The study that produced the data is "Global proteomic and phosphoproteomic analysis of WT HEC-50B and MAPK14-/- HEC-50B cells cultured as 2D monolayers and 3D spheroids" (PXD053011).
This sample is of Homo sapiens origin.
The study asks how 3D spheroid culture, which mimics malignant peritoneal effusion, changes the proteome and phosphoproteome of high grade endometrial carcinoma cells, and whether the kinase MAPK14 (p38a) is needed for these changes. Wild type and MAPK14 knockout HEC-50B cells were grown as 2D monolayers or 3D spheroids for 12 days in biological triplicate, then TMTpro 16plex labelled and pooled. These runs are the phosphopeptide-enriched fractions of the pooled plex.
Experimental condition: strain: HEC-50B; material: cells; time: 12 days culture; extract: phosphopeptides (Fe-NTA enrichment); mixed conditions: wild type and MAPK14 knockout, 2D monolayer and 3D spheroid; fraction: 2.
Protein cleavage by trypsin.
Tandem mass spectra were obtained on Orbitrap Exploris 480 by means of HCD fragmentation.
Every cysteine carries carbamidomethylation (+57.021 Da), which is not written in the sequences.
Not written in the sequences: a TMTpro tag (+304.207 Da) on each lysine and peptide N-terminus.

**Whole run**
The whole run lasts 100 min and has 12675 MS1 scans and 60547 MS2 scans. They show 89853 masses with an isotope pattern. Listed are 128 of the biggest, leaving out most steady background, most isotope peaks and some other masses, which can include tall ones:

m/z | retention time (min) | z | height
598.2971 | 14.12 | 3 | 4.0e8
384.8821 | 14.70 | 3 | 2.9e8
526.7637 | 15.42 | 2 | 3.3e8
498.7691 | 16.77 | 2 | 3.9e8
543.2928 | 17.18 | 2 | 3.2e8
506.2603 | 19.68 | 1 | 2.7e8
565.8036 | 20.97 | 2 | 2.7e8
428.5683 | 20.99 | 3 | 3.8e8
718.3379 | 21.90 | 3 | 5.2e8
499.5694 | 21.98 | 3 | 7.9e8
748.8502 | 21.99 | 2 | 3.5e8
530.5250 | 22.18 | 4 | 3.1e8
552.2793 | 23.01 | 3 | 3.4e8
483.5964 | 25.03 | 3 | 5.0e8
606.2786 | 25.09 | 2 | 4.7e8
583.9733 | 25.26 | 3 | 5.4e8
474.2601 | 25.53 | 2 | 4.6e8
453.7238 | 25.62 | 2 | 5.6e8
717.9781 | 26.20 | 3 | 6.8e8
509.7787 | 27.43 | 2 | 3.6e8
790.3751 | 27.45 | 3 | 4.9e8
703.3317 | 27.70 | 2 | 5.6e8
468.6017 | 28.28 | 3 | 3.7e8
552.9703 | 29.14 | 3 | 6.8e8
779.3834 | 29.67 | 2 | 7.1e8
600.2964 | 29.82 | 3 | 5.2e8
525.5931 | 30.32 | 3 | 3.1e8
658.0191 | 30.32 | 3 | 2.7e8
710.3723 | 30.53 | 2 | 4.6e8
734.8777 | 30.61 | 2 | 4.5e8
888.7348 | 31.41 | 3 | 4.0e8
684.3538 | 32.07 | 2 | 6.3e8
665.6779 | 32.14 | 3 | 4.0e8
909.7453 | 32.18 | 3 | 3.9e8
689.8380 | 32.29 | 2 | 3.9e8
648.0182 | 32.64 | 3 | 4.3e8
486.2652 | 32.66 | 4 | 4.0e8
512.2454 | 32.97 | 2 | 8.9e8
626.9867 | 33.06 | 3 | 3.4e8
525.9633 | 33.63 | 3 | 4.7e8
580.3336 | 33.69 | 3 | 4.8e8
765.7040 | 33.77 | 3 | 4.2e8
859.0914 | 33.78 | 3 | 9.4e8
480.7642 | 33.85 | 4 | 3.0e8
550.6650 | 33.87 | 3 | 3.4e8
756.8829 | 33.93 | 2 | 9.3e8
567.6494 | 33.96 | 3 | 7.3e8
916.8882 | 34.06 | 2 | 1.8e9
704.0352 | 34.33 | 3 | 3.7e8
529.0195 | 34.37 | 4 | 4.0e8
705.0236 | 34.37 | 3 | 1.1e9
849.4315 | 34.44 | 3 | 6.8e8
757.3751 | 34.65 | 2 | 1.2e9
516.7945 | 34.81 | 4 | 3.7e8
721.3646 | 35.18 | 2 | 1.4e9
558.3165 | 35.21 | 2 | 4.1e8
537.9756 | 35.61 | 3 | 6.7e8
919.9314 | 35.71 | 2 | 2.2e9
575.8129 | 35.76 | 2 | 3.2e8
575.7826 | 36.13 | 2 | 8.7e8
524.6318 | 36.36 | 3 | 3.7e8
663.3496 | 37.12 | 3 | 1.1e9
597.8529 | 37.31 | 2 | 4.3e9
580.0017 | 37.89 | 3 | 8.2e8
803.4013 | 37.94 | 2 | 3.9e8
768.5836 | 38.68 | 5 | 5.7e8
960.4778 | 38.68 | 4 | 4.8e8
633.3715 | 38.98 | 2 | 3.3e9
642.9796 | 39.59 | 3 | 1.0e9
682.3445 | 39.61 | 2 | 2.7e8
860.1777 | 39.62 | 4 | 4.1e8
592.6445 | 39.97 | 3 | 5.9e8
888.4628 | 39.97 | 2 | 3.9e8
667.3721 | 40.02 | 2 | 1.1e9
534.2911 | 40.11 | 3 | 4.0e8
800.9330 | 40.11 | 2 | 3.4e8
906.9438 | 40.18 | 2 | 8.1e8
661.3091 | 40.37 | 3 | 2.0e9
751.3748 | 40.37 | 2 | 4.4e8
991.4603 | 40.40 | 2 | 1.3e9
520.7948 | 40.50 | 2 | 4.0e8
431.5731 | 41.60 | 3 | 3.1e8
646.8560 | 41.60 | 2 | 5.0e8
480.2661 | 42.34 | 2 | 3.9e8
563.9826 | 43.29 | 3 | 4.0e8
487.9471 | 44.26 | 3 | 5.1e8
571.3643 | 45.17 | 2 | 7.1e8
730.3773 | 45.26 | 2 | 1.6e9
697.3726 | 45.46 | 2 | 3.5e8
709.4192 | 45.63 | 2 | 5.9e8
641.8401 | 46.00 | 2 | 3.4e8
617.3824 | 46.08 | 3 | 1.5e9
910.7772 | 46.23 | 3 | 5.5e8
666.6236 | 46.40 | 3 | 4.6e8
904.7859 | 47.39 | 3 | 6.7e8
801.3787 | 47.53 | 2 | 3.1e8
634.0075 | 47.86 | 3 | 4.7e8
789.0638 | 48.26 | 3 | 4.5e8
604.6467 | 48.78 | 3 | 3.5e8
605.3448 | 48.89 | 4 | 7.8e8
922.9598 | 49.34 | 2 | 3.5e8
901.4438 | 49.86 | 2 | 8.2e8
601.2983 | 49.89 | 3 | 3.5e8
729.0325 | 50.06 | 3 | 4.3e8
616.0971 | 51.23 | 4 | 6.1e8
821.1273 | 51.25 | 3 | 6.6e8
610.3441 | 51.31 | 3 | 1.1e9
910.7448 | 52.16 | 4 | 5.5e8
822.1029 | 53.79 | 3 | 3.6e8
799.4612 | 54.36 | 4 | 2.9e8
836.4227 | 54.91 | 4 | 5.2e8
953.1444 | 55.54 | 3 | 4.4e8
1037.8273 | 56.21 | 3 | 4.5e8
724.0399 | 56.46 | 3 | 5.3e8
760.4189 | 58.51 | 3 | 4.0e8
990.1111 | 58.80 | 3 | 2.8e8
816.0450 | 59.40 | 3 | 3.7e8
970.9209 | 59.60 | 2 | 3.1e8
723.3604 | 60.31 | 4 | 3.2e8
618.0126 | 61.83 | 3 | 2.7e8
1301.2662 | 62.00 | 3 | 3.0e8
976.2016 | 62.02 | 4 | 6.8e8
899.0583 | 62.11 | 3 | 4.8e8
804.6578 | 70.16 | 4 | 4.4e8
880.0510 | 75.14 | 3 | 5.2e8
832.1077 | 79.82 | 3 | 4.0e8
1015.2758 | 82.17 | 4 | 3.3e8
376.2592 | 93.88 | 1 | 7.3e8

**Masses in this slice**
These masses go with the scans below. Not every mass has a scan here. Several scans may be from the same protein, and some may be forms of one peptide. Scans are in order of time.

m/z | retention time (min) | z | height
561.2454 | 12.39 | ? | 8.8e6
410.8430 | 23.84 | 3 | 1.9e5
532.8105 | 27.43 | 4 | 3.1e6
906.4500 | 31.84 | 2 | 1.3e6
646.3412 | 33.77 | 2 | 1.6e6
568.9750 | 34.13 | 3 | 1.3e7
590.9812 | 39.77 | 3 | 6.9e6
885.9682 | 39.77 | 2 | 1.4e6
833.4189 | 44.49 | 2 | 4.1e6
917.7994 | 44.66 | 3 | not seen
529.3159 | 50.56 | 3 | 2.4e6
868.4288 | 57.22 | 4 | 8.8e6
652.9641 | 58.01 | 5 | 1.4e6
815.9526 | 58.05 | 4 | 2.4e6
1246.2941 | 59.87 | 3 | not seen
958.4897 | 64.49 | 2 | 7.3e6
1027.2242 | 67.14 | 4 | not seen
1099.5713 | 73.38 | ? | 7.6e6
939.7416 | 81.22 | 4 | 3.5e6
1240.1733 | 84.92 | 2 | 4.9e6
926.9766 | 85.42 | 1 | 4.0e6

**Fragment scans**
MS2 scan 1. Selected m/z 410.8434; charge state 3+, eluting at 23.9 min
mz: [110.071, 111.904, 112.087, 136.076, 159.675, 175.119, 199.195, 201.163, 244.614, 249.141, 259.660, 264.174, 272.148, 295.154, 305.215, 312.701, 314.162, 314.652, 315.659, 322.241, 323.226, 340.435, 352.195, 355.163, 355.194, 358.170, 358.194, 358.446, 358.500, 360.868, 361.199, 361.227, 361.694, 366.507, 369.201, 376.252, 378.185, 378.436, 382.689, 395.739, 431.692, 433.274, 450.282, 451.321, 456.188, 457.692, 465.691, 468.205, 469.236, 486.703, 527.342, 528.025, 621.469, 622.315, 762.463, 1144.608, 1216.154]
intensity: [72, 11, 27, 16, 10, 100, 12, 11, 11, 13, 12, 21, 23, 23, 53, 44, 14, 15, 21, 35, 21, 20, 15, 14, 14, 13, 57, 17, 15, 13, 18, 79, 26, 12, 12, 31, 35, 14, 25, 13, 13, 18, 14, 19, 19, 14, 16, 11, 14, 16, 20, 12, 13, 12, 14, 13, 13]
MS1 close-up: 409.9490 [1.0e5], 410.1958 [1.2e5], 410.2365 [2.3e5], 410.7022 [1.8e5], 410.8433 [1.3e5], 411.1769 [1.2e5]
Best hit: unknown

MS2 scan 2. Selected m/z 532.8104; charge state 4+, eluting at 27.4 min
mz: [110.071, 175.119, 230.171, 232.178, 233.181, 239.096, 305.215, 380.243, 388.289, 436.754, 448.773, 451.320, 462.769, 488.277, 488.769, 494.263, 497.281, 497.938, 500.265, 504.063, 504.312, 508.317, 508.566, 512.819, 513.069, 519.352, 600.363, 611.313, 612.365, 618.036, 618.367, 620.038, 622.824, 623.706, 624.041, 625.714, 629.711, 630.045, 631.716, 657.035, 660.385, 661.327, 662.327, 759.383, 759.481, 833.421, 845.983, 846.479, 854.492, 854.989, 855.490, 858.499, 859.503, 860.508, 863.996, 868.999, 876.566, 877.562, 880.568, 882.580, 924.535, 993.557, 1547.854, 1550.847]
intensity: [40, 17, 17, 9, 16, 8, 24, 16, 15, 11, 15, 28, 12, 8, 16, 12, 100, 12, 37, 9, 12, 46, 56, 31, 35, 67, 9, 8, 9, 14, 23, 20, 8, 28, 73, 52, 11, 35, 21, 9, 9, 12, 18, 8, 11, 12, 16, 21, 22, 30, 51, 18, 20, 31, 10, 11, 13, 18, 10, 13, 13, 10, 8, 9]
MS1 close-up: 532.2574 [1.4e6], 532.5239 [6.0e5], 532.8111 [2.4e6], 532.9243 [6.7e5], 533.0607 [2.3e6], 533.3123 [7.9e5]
Best hit: ARPSAHS(ph)PGKK
Confidence: 0.90
Protein: Trinucleotide repeat-containing gene 18 protein (TNRC18, O15417)
Ion assignments:
y(1) +K	451.32
y(4)++ +PGK	519.35
b(6)	924.54
b(6)++	462.77
b(7)-H3PO4	993.56
b(7)-H3PO4++	497.28
precursor-H3PO4++++	508.32
imm H	110.07
whole tag	305.22
precursor-H3PO4++++ M+1	508.57

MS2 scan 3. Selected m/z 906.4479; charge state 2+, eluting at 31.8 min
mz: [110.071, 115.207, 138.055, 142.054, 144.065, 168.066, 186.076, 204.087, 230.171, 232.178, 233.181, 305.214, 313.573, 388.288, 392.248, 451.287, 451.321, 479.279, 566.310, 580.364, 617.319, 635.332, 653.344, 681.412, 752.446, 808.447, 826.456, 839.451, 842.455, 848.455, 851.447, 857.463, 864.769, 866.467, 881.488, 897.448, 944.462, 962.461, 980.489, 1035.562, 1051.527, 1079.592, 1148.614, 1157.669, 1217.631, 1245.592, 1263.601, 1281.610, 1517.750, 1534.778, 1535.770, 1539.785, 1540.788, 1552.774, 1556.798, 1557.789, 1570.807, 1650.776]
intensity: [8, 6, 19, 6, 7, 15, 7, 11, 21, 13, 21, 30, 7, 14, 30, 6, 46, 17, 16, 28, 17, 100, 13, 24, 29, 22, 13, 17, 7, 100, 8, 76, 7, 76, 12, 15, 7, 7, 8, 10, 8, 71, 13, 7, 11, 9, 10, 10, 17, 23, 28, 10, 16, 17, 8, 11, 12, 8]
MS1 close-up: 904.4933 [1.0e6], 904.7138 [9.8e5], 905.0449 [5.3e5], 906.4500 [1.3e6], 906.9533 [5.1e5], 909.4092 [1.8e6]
Best hit: SSSS(ph)PTEATEK
Confidence: 0.90
Runners-up: SSSSPT(ph)EATEK (0.05)
The fragments leave the site open.
Protein: C-type mannose receptor 2 (MRC2, Q9UBG0)
Ion assignments (top candidate):
y(1) +K	451.32
y(2) +E	580.36
y(3) +T	681.41
y(4) +A	752.45
y(5) +E	881.49
y(7) +PT	1079.59
b(1) +S	392.25
b(2) +S	479.28
b(3) +S	566.31
y(8)-H3PO4	1148.61
b(4)-H3PO4	635.33
b(10)-H3PO4	1263.60
a(2)	451.29
precursor-H3PO4++	857.46
precursor-H2O++	897.45
whole tag	305.21

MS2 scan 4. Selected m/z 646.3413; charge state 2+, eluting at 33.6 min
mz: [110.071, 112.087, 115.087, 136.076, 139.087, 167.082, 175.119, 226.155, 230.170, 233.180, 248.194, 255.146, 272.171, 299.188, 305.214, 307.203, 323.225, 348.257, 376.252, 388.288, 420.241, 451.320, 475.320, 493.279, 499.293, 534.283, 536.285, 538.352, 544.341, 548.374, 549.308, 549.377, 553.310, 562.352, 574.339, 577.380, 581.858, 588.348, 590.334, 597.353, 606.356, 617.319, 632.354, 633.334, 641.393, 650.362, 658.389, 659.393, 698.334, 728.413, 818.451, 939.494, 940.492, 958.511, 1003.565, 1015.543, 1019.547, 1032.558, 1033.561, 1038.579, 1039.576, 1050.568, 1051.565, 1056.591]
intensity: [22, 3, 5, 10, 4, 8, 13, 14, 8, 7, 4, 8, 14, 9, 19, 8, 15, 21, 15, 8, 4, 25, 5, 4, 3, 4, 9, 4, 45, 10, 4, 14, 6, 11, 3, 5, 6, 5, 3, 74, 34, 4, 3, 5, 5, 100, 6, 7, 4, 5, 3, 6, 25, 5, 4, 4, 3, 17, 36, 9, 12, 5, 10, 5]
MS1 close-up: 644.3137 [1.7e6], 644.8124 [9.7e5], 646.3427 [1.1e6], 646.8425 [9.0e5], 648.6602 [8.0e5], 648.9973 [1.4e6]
Best hit: AVS(ph)PPPSPR
Confidence: 0.99
Protein: Trinucleotide repeat-containing gene 18 protein (TNRC18, O15417)
Ion assignments:
y(1) +R	175.12
y(2) +P	272.17
y(5) +PPS	553.31
y(6) +P	650.36
b(1) +A	376.25
b(2) +V	475.32
y(2)-NH3	255.15
y(5)-NH3	536.29
y(6)-H2O	632.35
y(6)-NH3	633.33
y(8)-H3PO4	818.45
b(3)-H3PO4	544.34
b(4)-H3PO4	641.39
a(1)	348.26
precursor-H3PO4++	597.35
imm R-NH3	112.09
whole tag	305.21

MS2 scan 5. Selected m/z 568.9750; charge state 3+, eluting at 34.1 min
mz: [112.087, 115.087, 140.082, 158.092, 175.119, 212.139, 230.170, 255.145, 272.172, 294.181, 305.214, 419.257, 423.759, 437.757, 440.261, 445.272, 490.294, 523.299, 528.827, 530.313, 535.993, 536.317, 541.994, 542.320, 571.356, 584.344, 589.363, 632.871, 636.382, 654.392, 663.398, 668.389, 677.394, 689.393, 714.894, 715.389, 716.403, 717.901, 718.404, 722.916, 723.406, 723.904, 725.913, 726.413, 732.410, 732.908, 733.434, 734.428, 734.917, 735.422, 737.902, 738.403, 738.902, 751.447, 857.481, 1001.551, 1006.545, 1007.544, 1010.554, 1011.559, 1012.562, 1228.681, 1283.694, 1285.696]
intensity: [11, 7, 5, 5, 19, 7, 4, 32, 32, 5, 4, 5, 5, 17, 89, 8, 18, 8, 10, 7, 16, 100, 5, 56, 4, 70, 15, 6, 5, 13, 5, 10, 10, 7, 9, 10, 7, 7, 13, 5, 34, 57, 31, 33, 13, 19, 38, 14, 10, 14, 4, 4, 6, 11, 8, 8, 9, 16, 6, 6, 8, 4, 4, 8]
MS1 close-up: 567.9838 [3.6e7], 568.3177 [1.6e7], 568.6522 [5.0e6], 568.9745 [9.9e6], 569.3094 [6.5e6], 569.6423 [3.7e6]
Best hit: GGAVERPLT(ph)PAPR
Confidence: 0.99
Protein: Trinucleotide repeat-containing gene 18 protein (TNRC18, O15417)
Ion assignments:
y(1) +R	175.12
y(2) +P	272.17
y(4) +PA	440.26
b(2) +GG	419.26
b(3) +A	490.29
b(4) +V	589.36
b(5) +E	718.40
b(6)++ +R	437.76
y(1)-NH3	158.09
y(2)-NH3	255.15
y(5)-H3PO4	523.30
y(6)-H3PO4	636.38
y(7)-H3PO4	733.43
y(8)-H3PO4++	445.27
b(4)-H2O	571.36
b(6)-NH3	857.48
b(9)-H3PO4++	584.34
b(10)-H3PO4++	632.87
b(11)-H3PO4++	668.39
precursor-H3PO4+++	536.32
imm R-NH3	112.09
whole tag	305.21

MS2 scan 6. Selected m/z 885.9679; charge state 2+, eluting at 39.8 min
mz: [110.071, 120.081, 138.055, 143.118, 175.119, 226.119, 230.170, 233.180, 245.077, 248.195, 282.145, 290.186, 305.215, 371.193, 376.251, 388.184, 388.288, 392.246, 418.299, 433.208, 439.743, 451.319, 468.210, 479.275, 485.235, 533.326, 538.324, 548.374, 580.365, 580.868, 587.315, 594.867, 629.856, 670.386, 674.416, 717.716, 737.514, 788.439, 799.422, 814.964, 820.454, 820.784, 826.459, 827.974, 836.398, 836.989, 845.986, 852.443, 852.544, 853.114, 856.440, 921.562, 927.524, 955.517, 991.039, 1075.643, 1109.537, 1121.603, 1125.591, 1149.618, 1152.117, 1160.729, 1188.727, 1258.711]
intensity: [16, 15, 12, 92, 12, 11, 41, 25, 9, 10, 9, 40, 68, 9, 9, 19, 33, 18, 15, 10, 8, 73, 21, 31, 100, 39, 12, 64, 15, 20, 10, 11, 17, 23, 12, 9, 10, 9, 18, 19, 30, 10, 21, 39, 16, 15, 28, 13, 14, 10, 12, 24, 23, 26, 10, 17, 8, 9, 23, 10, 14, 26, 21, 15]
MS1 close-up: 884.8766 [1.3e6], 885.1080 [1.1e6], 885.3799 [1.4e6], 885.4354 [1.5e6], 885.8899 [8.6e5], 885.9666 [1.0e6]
Best hit: LDHEGVTS(ph)PK
Confidence: 0.95
Protein: Trinucleotide repeat-containing gene 18 protein (TNRC18, O15417) (or a close relative)
Ion assignments:
y(1) +K	451.32
y(2) +P	548.37
b(1) +L	418.30
b(2) +D	533.33
b(3) +H	670.39
b(4) +E	799.42
b(5) +G	856.44
b(6) +V	955.52
b(8)-H3PO4	1125.59
a(6)	927.52
imm H	110.07
whole tag	305.22

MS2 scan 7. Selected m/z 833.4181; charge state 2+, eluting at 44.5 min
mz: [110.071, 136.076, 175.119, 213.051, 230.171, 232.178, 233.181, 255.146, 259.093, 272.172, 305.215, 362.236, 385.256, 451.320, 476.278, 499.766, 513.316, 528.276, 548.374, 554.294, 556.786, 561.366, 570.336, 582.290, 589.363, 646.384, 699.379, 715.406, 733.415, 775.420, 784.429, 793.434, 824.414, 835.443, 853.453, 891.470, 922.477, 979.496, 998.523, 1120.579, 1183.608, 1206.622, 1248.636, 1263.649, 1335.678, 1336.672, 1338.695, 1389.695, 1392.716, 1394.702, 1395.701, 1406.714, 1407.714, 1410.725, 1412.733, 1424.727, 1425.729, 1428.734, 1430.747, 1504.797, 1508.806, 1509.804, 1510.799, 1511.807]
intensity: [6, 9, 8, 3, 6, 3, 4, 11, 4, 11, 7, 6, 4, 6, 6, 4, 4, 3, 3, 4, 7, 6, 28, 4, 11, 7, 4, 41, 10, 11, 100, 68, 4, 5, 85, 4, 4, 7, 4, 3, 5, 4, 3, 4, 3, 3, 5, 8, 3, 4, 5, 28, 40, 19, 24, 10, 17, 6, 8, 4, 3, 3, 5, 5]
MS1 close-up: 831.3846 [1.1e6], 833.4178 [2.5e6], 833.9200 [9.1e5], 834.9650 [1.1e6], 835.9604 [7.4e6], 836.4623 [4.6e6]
Best hit: GGGLGS(ph)PGEGGALPR
Confidence: 0.99
Protein: Cytoplasmic tRNA 2-thiolation protein 1 (CTU1, Q7Z7A3)
Ion assignments:
y(1) +R	175.12
y(2) +P	272.17
y(3) +L	385.26
y(5) +GA	513.32
y(6) +G	570.34
y(7) +E	699.38
y(9) +PG	853.45
b(1) +G	362.24
b(3) +GG	476.28
b(4) +L	589.36
b(5) +G	646.38
y(2)-NH3	255.15
y(9)-H2O	835.44
y(10)-H3PO4	922.48
y(11)-H3PO4	979.50
y(14)-H3PO4	1206.62
b(6)-H3PO4	715.41
b(9)-H3PO4	998.52
b(12)-H3PO4	1183.61
a(4)	561.37
precursor-H3PO4++	784.43
precursor-H2O++	824.41
whole tag	305.22

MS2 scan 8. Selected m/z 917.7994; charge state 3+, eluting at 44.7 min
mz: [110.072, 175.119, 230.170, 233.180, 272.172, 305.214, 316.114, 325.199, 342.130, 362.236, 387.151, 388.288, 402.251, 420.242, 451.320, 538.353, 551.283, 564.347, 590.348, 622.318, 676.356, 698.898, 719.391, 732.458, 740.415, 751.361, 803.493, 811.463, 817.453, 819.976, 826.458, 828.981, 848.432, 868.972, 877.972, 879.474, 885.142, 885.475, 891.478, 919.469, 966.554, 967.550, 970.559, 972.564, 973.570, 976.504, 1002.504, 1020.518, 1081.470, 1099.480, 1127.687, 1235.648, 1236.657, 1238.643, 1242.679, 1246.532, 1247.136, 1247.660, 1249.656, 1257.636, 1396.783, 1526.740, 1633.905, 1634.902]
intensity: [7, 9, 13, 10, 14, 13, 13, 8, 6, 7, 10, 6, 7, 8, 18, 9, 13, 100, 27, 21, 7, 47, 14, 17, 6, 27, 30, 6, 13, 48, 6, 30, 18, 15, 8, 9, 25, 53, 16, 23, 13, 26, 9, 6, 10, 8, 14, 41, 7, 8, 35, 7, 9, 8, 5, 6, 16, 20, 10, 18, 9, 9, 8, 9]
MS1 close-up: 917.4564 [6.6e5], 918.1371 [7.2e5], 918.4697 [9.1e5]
Best hit: GLDEEATPGT(ph)PGDPARPPASK
Confidence: 0.99
Protein: Cytoplasmic tRNA 2-thiolation protein 1 (CTU1, Q7Z7A3)
Ion assignments:
y(1) +K	451.32
y(2) +S	538.35
y(5) +PPA	803.49
y(5)++	402.25
y(8) +PAR	1127.69
y(8)++	564.35
y(11) +PGD	1396.78
y(11)++	698.90
b(1) +G	362.24
b(3) +LD	590.35
b(4) +E	719.39
b(5) +E	848.43
b(6) +A	919.47
b(7) +T	1020.52
y(12)-H3PO4++	740.42
y(14)-H3PO4	1633.91
y(14)-H3PO4++	817.45
b(7)-H2O	1002.50
b(10)-H3PO4	1257.64
b(13)-H3PO4	1526.74
a(6)	891.48
precursor-H3PO4+++	885.14
int(PAR)	325.20
whole tag	305.21
precursor-H3PO4+++ M+1	885.48
y(14)-H3PO4 M+1	1634.90

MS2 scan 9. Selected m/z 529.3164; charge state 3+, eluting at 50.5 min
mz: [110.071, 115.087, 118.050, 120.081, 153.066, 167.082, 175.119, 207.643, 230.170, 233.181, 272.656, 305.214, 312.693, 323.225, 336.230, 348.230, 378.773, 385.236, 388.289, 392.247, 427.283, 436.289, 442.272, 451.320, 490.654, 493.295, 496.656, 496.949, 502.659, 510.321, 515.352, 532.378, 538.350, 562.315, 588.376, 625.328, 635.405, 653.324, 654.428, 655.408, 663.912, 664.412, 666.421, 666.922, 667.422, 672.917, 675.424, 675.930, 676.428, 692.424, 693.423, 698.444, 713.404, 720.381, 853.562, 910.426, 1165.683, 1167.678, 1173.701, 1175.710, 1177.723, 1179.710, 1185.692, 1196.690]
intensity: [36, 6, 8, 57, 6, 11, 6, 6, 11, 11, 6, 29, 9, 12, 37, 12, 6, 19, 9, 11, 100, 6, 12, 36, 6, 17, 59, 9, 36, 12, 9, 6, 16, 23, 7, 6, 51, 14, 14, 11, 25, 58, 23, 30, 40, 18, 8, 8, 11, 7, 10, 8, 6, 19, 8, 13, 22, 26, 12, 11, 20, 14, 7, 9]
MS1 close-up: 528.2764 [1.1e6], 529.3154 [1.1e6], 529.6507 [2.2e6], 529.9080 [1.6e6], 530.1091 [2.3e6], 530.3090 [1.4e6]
Best hit: PIRLS(ph)PSK
Confidence: 0.99
Protein: Trinucleotide repeat-containing gene 18 protein (TNRC18, O15417)
Ion assignments:
y(1) +K	451.32
y(2) +S	538.35
y(3) +P	635.41
b(2) +PI	515.35
b(3)++ +R	336.23
b(3)-NH3	654.43
b(5)-H3PO4	853.56
b(5)-H3PO4++	427.28
precursor-H3PO4+++	496.66
whole tag	305.21

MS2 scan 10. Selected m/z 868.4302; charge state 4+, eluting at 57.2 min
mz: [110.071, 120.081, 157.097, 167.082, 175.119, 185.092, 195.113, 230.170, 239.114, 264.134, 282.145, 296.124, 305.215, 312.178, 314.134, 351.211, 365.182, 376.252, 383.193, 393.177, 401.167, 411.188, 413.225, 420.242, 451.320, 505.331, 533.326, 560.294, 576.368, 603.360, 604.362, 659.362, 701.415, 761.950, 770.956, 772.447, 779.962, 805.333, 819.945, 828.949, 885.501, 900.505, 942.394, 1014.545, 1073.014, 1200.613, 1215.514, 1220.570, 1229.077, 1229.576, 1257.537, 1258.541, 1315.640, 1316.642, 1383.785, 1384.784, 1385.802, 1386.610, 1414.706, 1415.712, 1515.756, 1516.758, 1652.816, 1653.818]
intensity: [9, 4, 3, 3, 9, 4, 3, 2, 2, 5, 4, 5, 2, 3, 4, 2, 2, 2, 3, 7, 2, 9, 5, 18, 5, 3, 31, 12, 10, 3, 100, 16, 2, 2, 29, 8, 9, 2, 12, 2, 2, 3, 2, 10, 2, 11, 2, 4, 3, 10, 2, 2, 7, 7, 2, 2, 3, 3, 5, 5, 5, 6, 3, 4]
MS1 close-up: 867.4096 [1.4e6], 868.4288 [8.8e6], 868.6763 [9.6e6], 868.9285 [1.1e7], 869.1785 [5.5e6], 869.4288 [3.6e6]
Best hit: DLAPPSEPSESFQEHTVDGENQIVFTHR
Confidence: 0.90
Protein: Tenascin (TNC, P24821)
Ion assignments:
y(1) +R	175.12
y(2) +H	312.18
y(3) +T	413.23
y(4) +F	560.29
y(5) +V	659.36
y(6) +I	772.45
y(7) +Q	900.51
y(10) +GEN	1200.61
y(11) +D	1315.64
y(13) +TV	1515.76
y(14) +H	1652.82
b(1) +D	420.24
b(2) +L	533.33
b(3) +A	604.36
b(4) +P	701.42
b(6) +PS	885.50
b(7) +E	1014.55
b(11)	1414.71
b(20)++	1229.08
b(20)-NH3++	1220.57
a(2)	505.33
a(3)	576.37
int(PS-CO)	157.10
int(PS-H2O)	167.08
int(PS)	185.09
int(PP)	195.11
int(HT)	239.11
int(PPS-H2O)	264.13
int(PPS)	282.15
int(PSE-H2O)	296.12
int(PSE)	314.13
int(SEPS)	401.17
int(PPSE)	411.19
imm H	110.07
imm F	120.08
whole tag	305.22
y(11) M+1	1316.64
b(11) M+1	1415.71
y(13) M+1	1516.76
y(14) M+1	1653.82

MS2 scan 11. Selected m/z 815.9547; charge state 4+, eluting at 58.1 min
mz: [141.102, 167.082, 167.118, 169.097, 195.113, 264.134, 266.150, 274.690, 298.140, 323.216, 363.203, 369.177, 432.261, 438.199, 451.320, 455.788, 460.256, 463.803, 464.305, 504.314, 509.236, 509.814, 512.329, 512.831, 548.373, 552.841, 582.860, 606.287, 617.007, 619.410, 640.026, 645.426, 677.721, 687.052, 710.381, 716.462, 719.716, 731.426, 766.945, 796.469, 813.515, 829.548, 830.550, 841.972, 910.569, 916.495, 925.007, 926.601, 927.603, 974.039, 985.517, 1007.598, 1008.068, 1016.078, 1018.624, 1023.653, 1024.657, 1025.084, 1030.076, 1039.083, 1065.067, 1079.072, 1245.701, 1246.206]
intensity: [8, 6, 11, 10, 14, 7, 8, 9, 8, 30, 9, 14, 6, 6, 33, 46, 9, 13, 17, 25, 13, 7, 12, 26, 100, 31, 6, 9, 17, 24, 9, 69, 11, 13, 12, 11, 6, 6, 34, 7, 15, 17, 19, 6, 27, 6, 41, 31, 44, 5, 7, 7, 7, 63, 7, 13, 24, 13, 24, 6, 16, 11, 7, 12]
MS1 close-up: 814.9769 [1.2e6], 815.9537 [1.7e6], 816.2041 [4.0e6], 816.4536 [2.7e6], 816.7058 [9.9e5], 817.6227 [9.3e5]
Best hit: RTETLLPGPRPCPS(ph)PLPPPPAPPK
Confidence: 0.90
Protein: Trinucleotide repeat-containing gene 18 protein (TNRC18, O15417)
Ion assignments:
y(1) +K	451.32
y(2) +P	548.37
y(2)++	274.69
y(3) +P	645.43
y(3)++	323.22
y(4) +A	716.46
y(5) +P	813.52
y(6) +P	910.57
y(6)++	455.79
y(7)++ +P	504.31
y(8)++ +P	552.84
b(6)	1018.62
b(6)++	509.81
b(12)++	841.97
b(16)++	1079.07
b(16)+++	719.72
b(14)-H3PO4++	925.01
b(16)-H3PO4++	1030.08
int(PA-CO)	141.10
int(PP-CO)	167.12
int(PA)	169.10
int(PP)	195.11
int(PPA)	266.15
int(PPPA)	363.20
int(PPPPA)	460.26

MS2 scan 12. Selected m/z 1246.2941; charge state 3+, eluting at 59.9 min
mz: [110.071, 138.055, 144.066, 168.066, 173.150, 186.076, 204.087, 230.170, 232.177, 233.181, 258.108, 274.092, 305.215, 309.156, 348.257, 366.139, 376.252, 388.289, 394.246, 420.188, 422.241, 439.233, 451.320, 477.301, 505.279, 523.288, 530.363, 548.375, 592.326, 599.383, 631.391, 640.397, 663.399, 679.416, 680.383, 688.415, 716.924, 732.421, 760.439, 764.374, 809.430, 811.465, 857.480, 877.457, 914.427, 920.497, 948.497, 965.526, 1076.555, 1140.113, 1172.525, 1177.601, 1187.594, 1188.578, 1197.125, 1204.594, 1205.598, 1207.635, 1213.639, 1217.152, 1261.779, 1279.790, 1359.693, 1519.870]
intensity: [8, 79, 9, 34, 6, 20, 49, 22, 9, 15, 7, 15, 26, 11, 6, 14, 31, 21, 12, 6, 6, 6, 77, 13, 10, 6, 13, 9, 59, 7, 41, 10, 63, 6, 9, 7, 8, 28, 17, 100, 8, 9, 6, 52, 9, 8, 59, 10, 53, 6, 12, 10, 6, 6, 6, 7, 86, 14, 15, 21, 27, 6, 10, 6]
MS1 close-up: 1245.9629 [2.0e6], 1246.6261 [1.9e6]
Best hit: ATDGDLAQEPGPGLTFEDSGNPKS(ph)PDK isolated at M+1
Confidence: 0.99
Protein: Trinucleotide repeat-containing gene 18 protein (TNRC18, O15417)
Ion assignments:
y(1) +K	451.32
y(3) +PD	663.40
y(6)++ +PKS(ph)	680.38
y(9)++ +SGN	809.43
b(1) +A	376.25
b(2) +T	477.30
b(3) +D	592.33
b(5) +GD	764.37
b(6) +L	877.46
b(7) +A	948.50
b(8) +Q	1076.56
b(9) +E	1205.60
y(4)-H3PO4	732.42
y(6)-H3PO4	1261.78
y(6)-H3PO4++	631.39
y(7)-H3PO4++	688.42
y(8)-H3PO4++	716.92
y(9)-H3PO4	1519.87
y(9)-H3PO4++	760.44
y(16)-H3PO4++	1140.11
y(18)-H3PO4++	1217.15
b(9)-H2O	1187.59
b(9)-NH3	1188.58
a(1)	348.26
a(7)	920.50
a(9)	1177.60
int(QE)	258.11
int(PGPG)	309.16
int(PGPGL)	422.24
int(PGPGLT)	523.29
int(PK)	530.36
whole tag	305.22

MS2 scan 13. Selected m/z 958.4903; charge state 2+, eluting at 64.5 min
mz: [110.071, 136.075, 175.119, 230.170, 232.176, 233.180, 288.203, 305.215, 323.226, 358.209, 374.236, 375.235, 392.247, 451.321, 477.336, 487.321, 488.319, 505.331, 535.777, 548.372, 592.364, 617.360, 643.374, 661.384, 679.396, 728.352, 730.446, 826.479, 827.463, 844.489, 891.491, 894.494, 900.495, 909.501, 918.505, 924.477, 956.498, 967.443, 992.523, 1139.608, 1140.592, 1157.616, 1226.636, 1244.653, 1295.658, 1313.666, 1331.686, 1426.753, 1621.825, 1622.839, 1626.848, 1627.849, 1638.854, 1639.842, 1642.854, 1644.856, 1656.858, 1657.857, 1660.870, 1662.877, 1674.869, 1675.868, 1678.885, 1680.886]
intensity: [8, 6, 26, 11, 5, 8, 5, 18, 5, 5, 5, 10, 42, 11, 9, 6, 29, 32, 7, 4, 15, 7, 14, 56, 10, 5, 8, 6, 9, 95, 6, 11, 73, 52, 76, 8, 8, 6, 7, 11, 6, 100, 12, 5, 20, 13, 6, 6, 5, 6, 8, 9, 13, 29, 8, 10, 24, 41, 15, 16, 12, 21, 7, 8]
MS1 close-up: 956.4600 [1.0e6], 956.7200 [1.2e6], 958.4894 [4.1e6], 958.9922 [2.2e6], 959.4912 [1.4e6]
Best hit: SLSS(ph)PTDNLELSLR
Confidence: 0.98
Protein: ARF GTPase-activating protein GIT1 (GIT1, Q9Y2X7)
Ion assignments:
y(1) +R	175.12
y(2) +L	288.20
y(3) +S	375.24
y(4) +L	488.32
y(5) +E	617.36
y(6) +L	730.45
y(7) +N	844.49
y(10) +PTD	1157.62
b(1) +S	392.25
b(2) +L	505.33
b(3) +S	592.36
y(3)-NH3	358.21
y(7)-H2O	826.48
y(7)-NH3	827.46
y(10)-H2O	1139.61
y(10)-NH3	1140.59
y(11)-H3PO4	1226.64
y(12)-H3PO4	1313.67
y(13)-H3PO4	1426.75
b(2)-H2O	487.32
b(4)-H3PO4	661.38
a(2)	477.34
precursor-H3PO4++	909.50
whole tag	305.22

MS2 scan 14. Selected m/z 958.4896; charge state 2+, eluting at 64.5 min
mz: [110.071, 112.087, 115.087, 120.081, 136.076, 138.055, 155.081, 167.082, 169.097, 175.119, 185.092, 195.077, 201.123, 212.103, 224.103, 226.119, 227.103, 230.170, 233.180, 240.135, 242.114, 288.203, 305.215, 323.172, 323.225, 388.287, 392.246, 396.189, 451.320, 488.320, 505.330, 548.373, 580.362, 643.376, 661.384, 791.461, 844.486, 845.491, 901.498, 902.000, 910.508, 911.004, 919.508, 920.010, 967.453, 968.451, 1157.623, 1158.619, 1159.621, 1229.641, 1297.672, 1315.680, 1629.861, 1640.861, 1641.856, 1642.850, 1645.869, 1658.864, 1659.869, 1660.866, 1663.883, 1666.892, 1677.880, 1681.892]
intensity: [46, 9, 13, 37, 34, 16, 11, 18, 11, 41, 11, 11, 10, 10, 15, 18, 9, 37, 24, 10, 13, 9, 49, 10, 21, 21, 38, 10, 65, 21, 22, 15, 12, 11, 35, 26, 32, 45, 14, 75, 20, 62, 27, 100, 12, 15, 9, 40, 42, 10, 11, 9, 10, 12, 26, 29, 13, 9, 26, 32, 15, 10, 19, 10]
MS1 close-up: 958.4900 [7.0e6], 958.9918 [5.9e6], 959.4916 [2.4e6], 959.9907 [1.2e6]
Same precursor as scan 13 and at about the same time. Recurring here: scan 13's b(1), b(2), y(1), y(2), y(4), y(7) and y(10).
Best hit: SLSS(ph)PTDNLELSLR
Confidence: 0.75
Runners-up: SLS(ph)SPTDNLELSLR (0.15)
The fragments leave the site open.
Protein: ARF GTPase-activating protein GIT1 (GIT1, Q9Y2X7)
Ion assignments (top candidate):
y(1) +R	175.12
y(2) +L	288.20
y(4) +LS	488.32
y(7) +NLE	844.49
y(10) +PTD	1157.62
b(1) +S	392.25
b(2) +L	505.33
b(4)-H3PO4	661.38
imm R-NH3	112.09
whole tag	305.22

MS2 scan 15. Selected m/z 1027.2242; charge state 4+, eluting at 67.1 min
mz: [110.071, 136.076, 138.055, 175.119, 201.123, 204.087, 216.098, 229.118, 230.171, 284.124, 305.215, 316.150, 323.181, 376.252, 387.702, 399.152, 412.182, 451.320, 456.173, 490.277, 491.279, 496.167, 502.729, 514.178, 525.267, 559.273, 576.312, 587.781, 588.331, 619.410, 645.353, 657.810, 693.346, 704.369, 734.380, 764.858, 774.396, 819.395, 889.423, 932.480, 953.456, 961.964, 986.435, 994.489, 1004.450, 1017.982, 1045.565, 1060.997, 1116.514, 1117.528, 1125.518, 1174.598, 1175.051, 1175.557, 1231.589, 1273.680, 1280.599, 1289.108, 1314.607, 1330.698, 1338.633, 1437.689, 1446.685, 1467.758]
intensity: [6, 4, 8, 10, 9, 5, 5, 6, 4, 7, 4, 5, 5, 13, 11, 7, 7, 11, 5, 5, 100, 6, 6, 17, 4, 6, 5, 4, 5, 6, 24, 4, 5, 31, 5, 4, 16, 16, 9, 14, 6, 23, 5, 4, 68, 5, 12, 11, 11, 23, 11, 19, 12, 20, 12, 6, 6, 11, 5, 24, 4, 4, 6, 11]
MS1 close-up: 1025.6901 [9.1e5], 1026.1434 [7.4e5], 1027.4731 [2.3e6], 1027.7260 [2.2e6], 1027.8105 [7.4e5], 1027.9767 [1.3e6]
Best hit: ADPGEDDLGGTVDIVES(ph)EPENDHGVELLDQNSSIR
Confidence: 0.98
Protein: Zinc finger Y-chromosomal protein (ZFY, P08048) (or a close relative)
Ion assignments:
y(1) +R	175.12
y(5)	576.31
y(6) +Q	704.37
y(7) +D	819.40
y(8) +L	932.48
y(9) +L	1045.57
y(10) +E	1174.60
y(11) +V	1273.68
y(12) +G	1330.70
y(13) +H	1467.76
y(13)++	734.38
y(17)++	961.96
b(1) +A	376.25
b(2) +D	491.28
b(3) +P	588.33
b(4) +G	645.35
b(5) +E	774.40
b(6) +D	889.42
b(7) +D	1004.45
b(8) +L	1117.53
y(17)-NH3++	953.46
y(19)-H3PO4++	1061.00
y(20)-H3PO4++	1125.52
y(21)-H3PO4++	1175.05
y(23)-H3PO4++	1289.11
y(24)-H3PO4++	1338.63
b(7)-H2O	986.44
b(11)-H2O	1314.61
int(TV)	201.12
int(GGT)	216.10
int(DL)	229.12
int(PGE)	284.12
int(TVD)	316.15
int(DPGE)	399.15
int(PEND)	456.17
int(PGEDD)	514.18
imm H	110.07
whole tag	305.22
y(21)-H3PO4++ M+1	1175.56

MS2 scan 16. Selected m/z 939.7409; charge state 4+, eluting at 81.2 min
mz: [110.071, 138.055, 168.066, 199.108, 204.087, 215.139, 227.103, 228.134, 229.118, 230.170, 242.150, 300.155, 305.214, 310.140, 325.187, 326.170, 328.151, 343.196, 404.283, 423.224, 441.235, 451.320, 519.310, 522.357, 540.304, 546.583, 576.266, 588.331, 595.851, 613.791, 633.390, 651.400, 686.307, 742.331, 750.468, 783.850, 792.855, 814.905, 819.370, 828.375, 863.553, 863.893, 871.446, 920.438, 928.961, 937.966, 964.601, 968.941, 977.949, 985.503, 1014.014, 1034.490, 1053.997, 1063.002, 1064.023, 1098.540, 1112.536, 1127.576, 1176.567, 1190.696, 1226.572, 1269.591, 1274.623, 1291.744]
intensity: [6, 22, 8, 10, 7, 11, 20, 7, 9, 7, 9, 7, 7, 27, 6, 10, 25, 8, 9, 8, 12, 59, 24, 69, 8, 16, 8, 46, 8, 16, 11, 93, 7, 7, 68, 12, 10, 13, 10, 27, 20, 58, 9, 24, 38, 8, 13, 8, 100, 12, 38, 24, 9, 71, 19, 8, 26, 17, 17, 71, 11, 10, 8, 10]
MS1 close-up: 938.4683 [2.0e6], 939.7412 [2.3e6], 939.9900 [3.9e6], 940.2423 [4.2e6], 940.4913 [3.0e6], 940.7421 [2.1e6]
Best hit: VDS(ph)PGRTEPCTAALDLGVQLTPETLVEAK
Confidence: 0.99
Protein: Trinucleotide repeat-containing gene 18 protein (TNRC18, O15417)
Ion assignments:
y(1) +K	451.32
y(2) +A	522.36
y(3) +E	651.40
y(4) +V	750.47
y(5) +L	863.55
y(6) +T	964.60
y(8) +PE	1190.70
y(8)++	595.85
y(9) +T	1291.74
b(1) +V	404.28
b(2) +D	519.31
b(3) +S(ph)	686.31
b(8)	1226.57
b(8)++	613.79
b(10)++ +PC	742.33
b(11)++ +T	792.86
b(12)++ +A	828.38
b(13)++ +A	863.89
b(14)++ +L	920.44
b(15)++ +D	977.95
b(16)++ +L	1034.49
b(17)++ +G	1063.00
b(18)++ +V	1112.54
b(19)++ +Q	1176.57
y(3)-H2O	633.39
b(3)-H3PO4	588.33
b(11)-H2O++	783.85
b(12)-H2O++	819.37
b(13)-H3PO4++	814.91
b(14)-H3PO4++	871.45
b(15)-H3PO4++	928.96
b(15)-H2O++	968.94
b(16)-H3PO4++	985.50
b(17)-H3PO4++	1014.01
b(17)-H2O++	1054.00
b(19)-H3PO4++	1127.58
b(21)-H2O++	1274.62
int(TP)	199.11
int(LT)	215.14
int(EP)	227.10
int(VQ)	228.13
int(LD)	229.12
int(QL)	242.15
int(ALD)	300.16
int(TEP-H2O)	310.14
int(QLT-H2O)	325.19
int(TEP)	328.15
int(QLT)	343.20
int(LTPE)	441.24
int(PETLV)	540.30
whole tag	305.21

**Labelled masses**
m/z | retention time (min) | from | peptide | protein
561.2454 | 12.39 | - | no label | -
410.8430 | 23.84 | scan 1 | no label | -
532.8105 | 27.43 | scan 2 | ARPSAHS(ph)PGKK | TNRC18
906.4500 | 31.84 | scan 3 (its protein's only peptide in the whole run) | SSSS(ph)PTEATEK (site uncertain) | MRC2 (rests on one peptide)
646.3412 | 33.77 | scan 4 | AVS(ph)PPPSPR | TNRC18
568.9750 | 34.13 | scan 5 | GGAVERPLT(ph)PAPR | TNRC18
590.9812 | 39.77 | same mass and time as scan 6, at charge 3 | LDHEGVTS(ph)PK | TNRC18 (or a close relative)
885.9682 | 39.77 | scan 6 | LDHEGVTS(ph)PK | TNRC18 (or a close relative)
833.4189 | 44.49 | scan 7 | GGGLGS(ph)PGEGGALPR | CTU1
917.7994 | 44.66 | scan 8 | GLDEEATPGT(ph)PGDPARPPASK | CTU1
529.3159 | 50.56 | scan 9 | PIRLS(ph)PSK | TNRC18
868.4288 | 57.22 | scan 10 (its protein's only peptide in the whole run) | DLAPPSEPSESFQEHTVDGENQIVFTHR | TNC (rests on one peptide)
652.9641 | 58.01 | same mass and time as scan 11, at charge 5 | RTETLLPGPRPCPS(ph)PLPPPPAPPK | TNRC18
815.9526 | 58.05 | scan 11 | RTETLLPGPRPCPS(ph)PLPPPPAPPK | TNRC18
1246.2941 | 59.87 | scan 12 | ATDGDLAQEPGPGLTFEDSGNPKS(ph)PDK isolated at M+1 | TNRC18
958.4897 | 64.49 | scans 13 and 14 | SLSS(ph)PTDNLELSLR | GIT1
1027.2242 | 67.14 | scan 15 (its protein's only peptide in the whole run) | ADPGEDDLGGTVDIVES(ph)EPENDHGVELLDQNSSIR | ZFY (or a close relative) (rests on one peptide)
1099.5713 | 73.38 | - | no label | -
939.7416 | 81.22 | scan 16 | VDS(ph)PGRTEPCTAALDLGVQLTPETLVEAK | TNRC18
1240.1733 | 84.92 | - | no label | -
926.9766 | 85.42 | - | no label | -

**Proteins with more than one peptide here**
- Scans 2, 4, 5, 6, 9, 11, 12 and 16: 8 peptides of Trinucleotide repeat-containing gene 18 protein (TNRC18, O15417). These scans cover residues 320-343, 989-997, 1132-1139, 1230-1258, 2138-2150, 2464-2473, 2520-2546 and 2710-2720 of its 2968 residues. 1 of the peptides could also come from a close relative.
- Scans 7 and 8: 2 peptides of Cytoplasmic tRNA 2-thiolation protein 1 (CTU1, Q7Z7A3). These scans cover residues 195-209 and 323-343 of its 348 residues.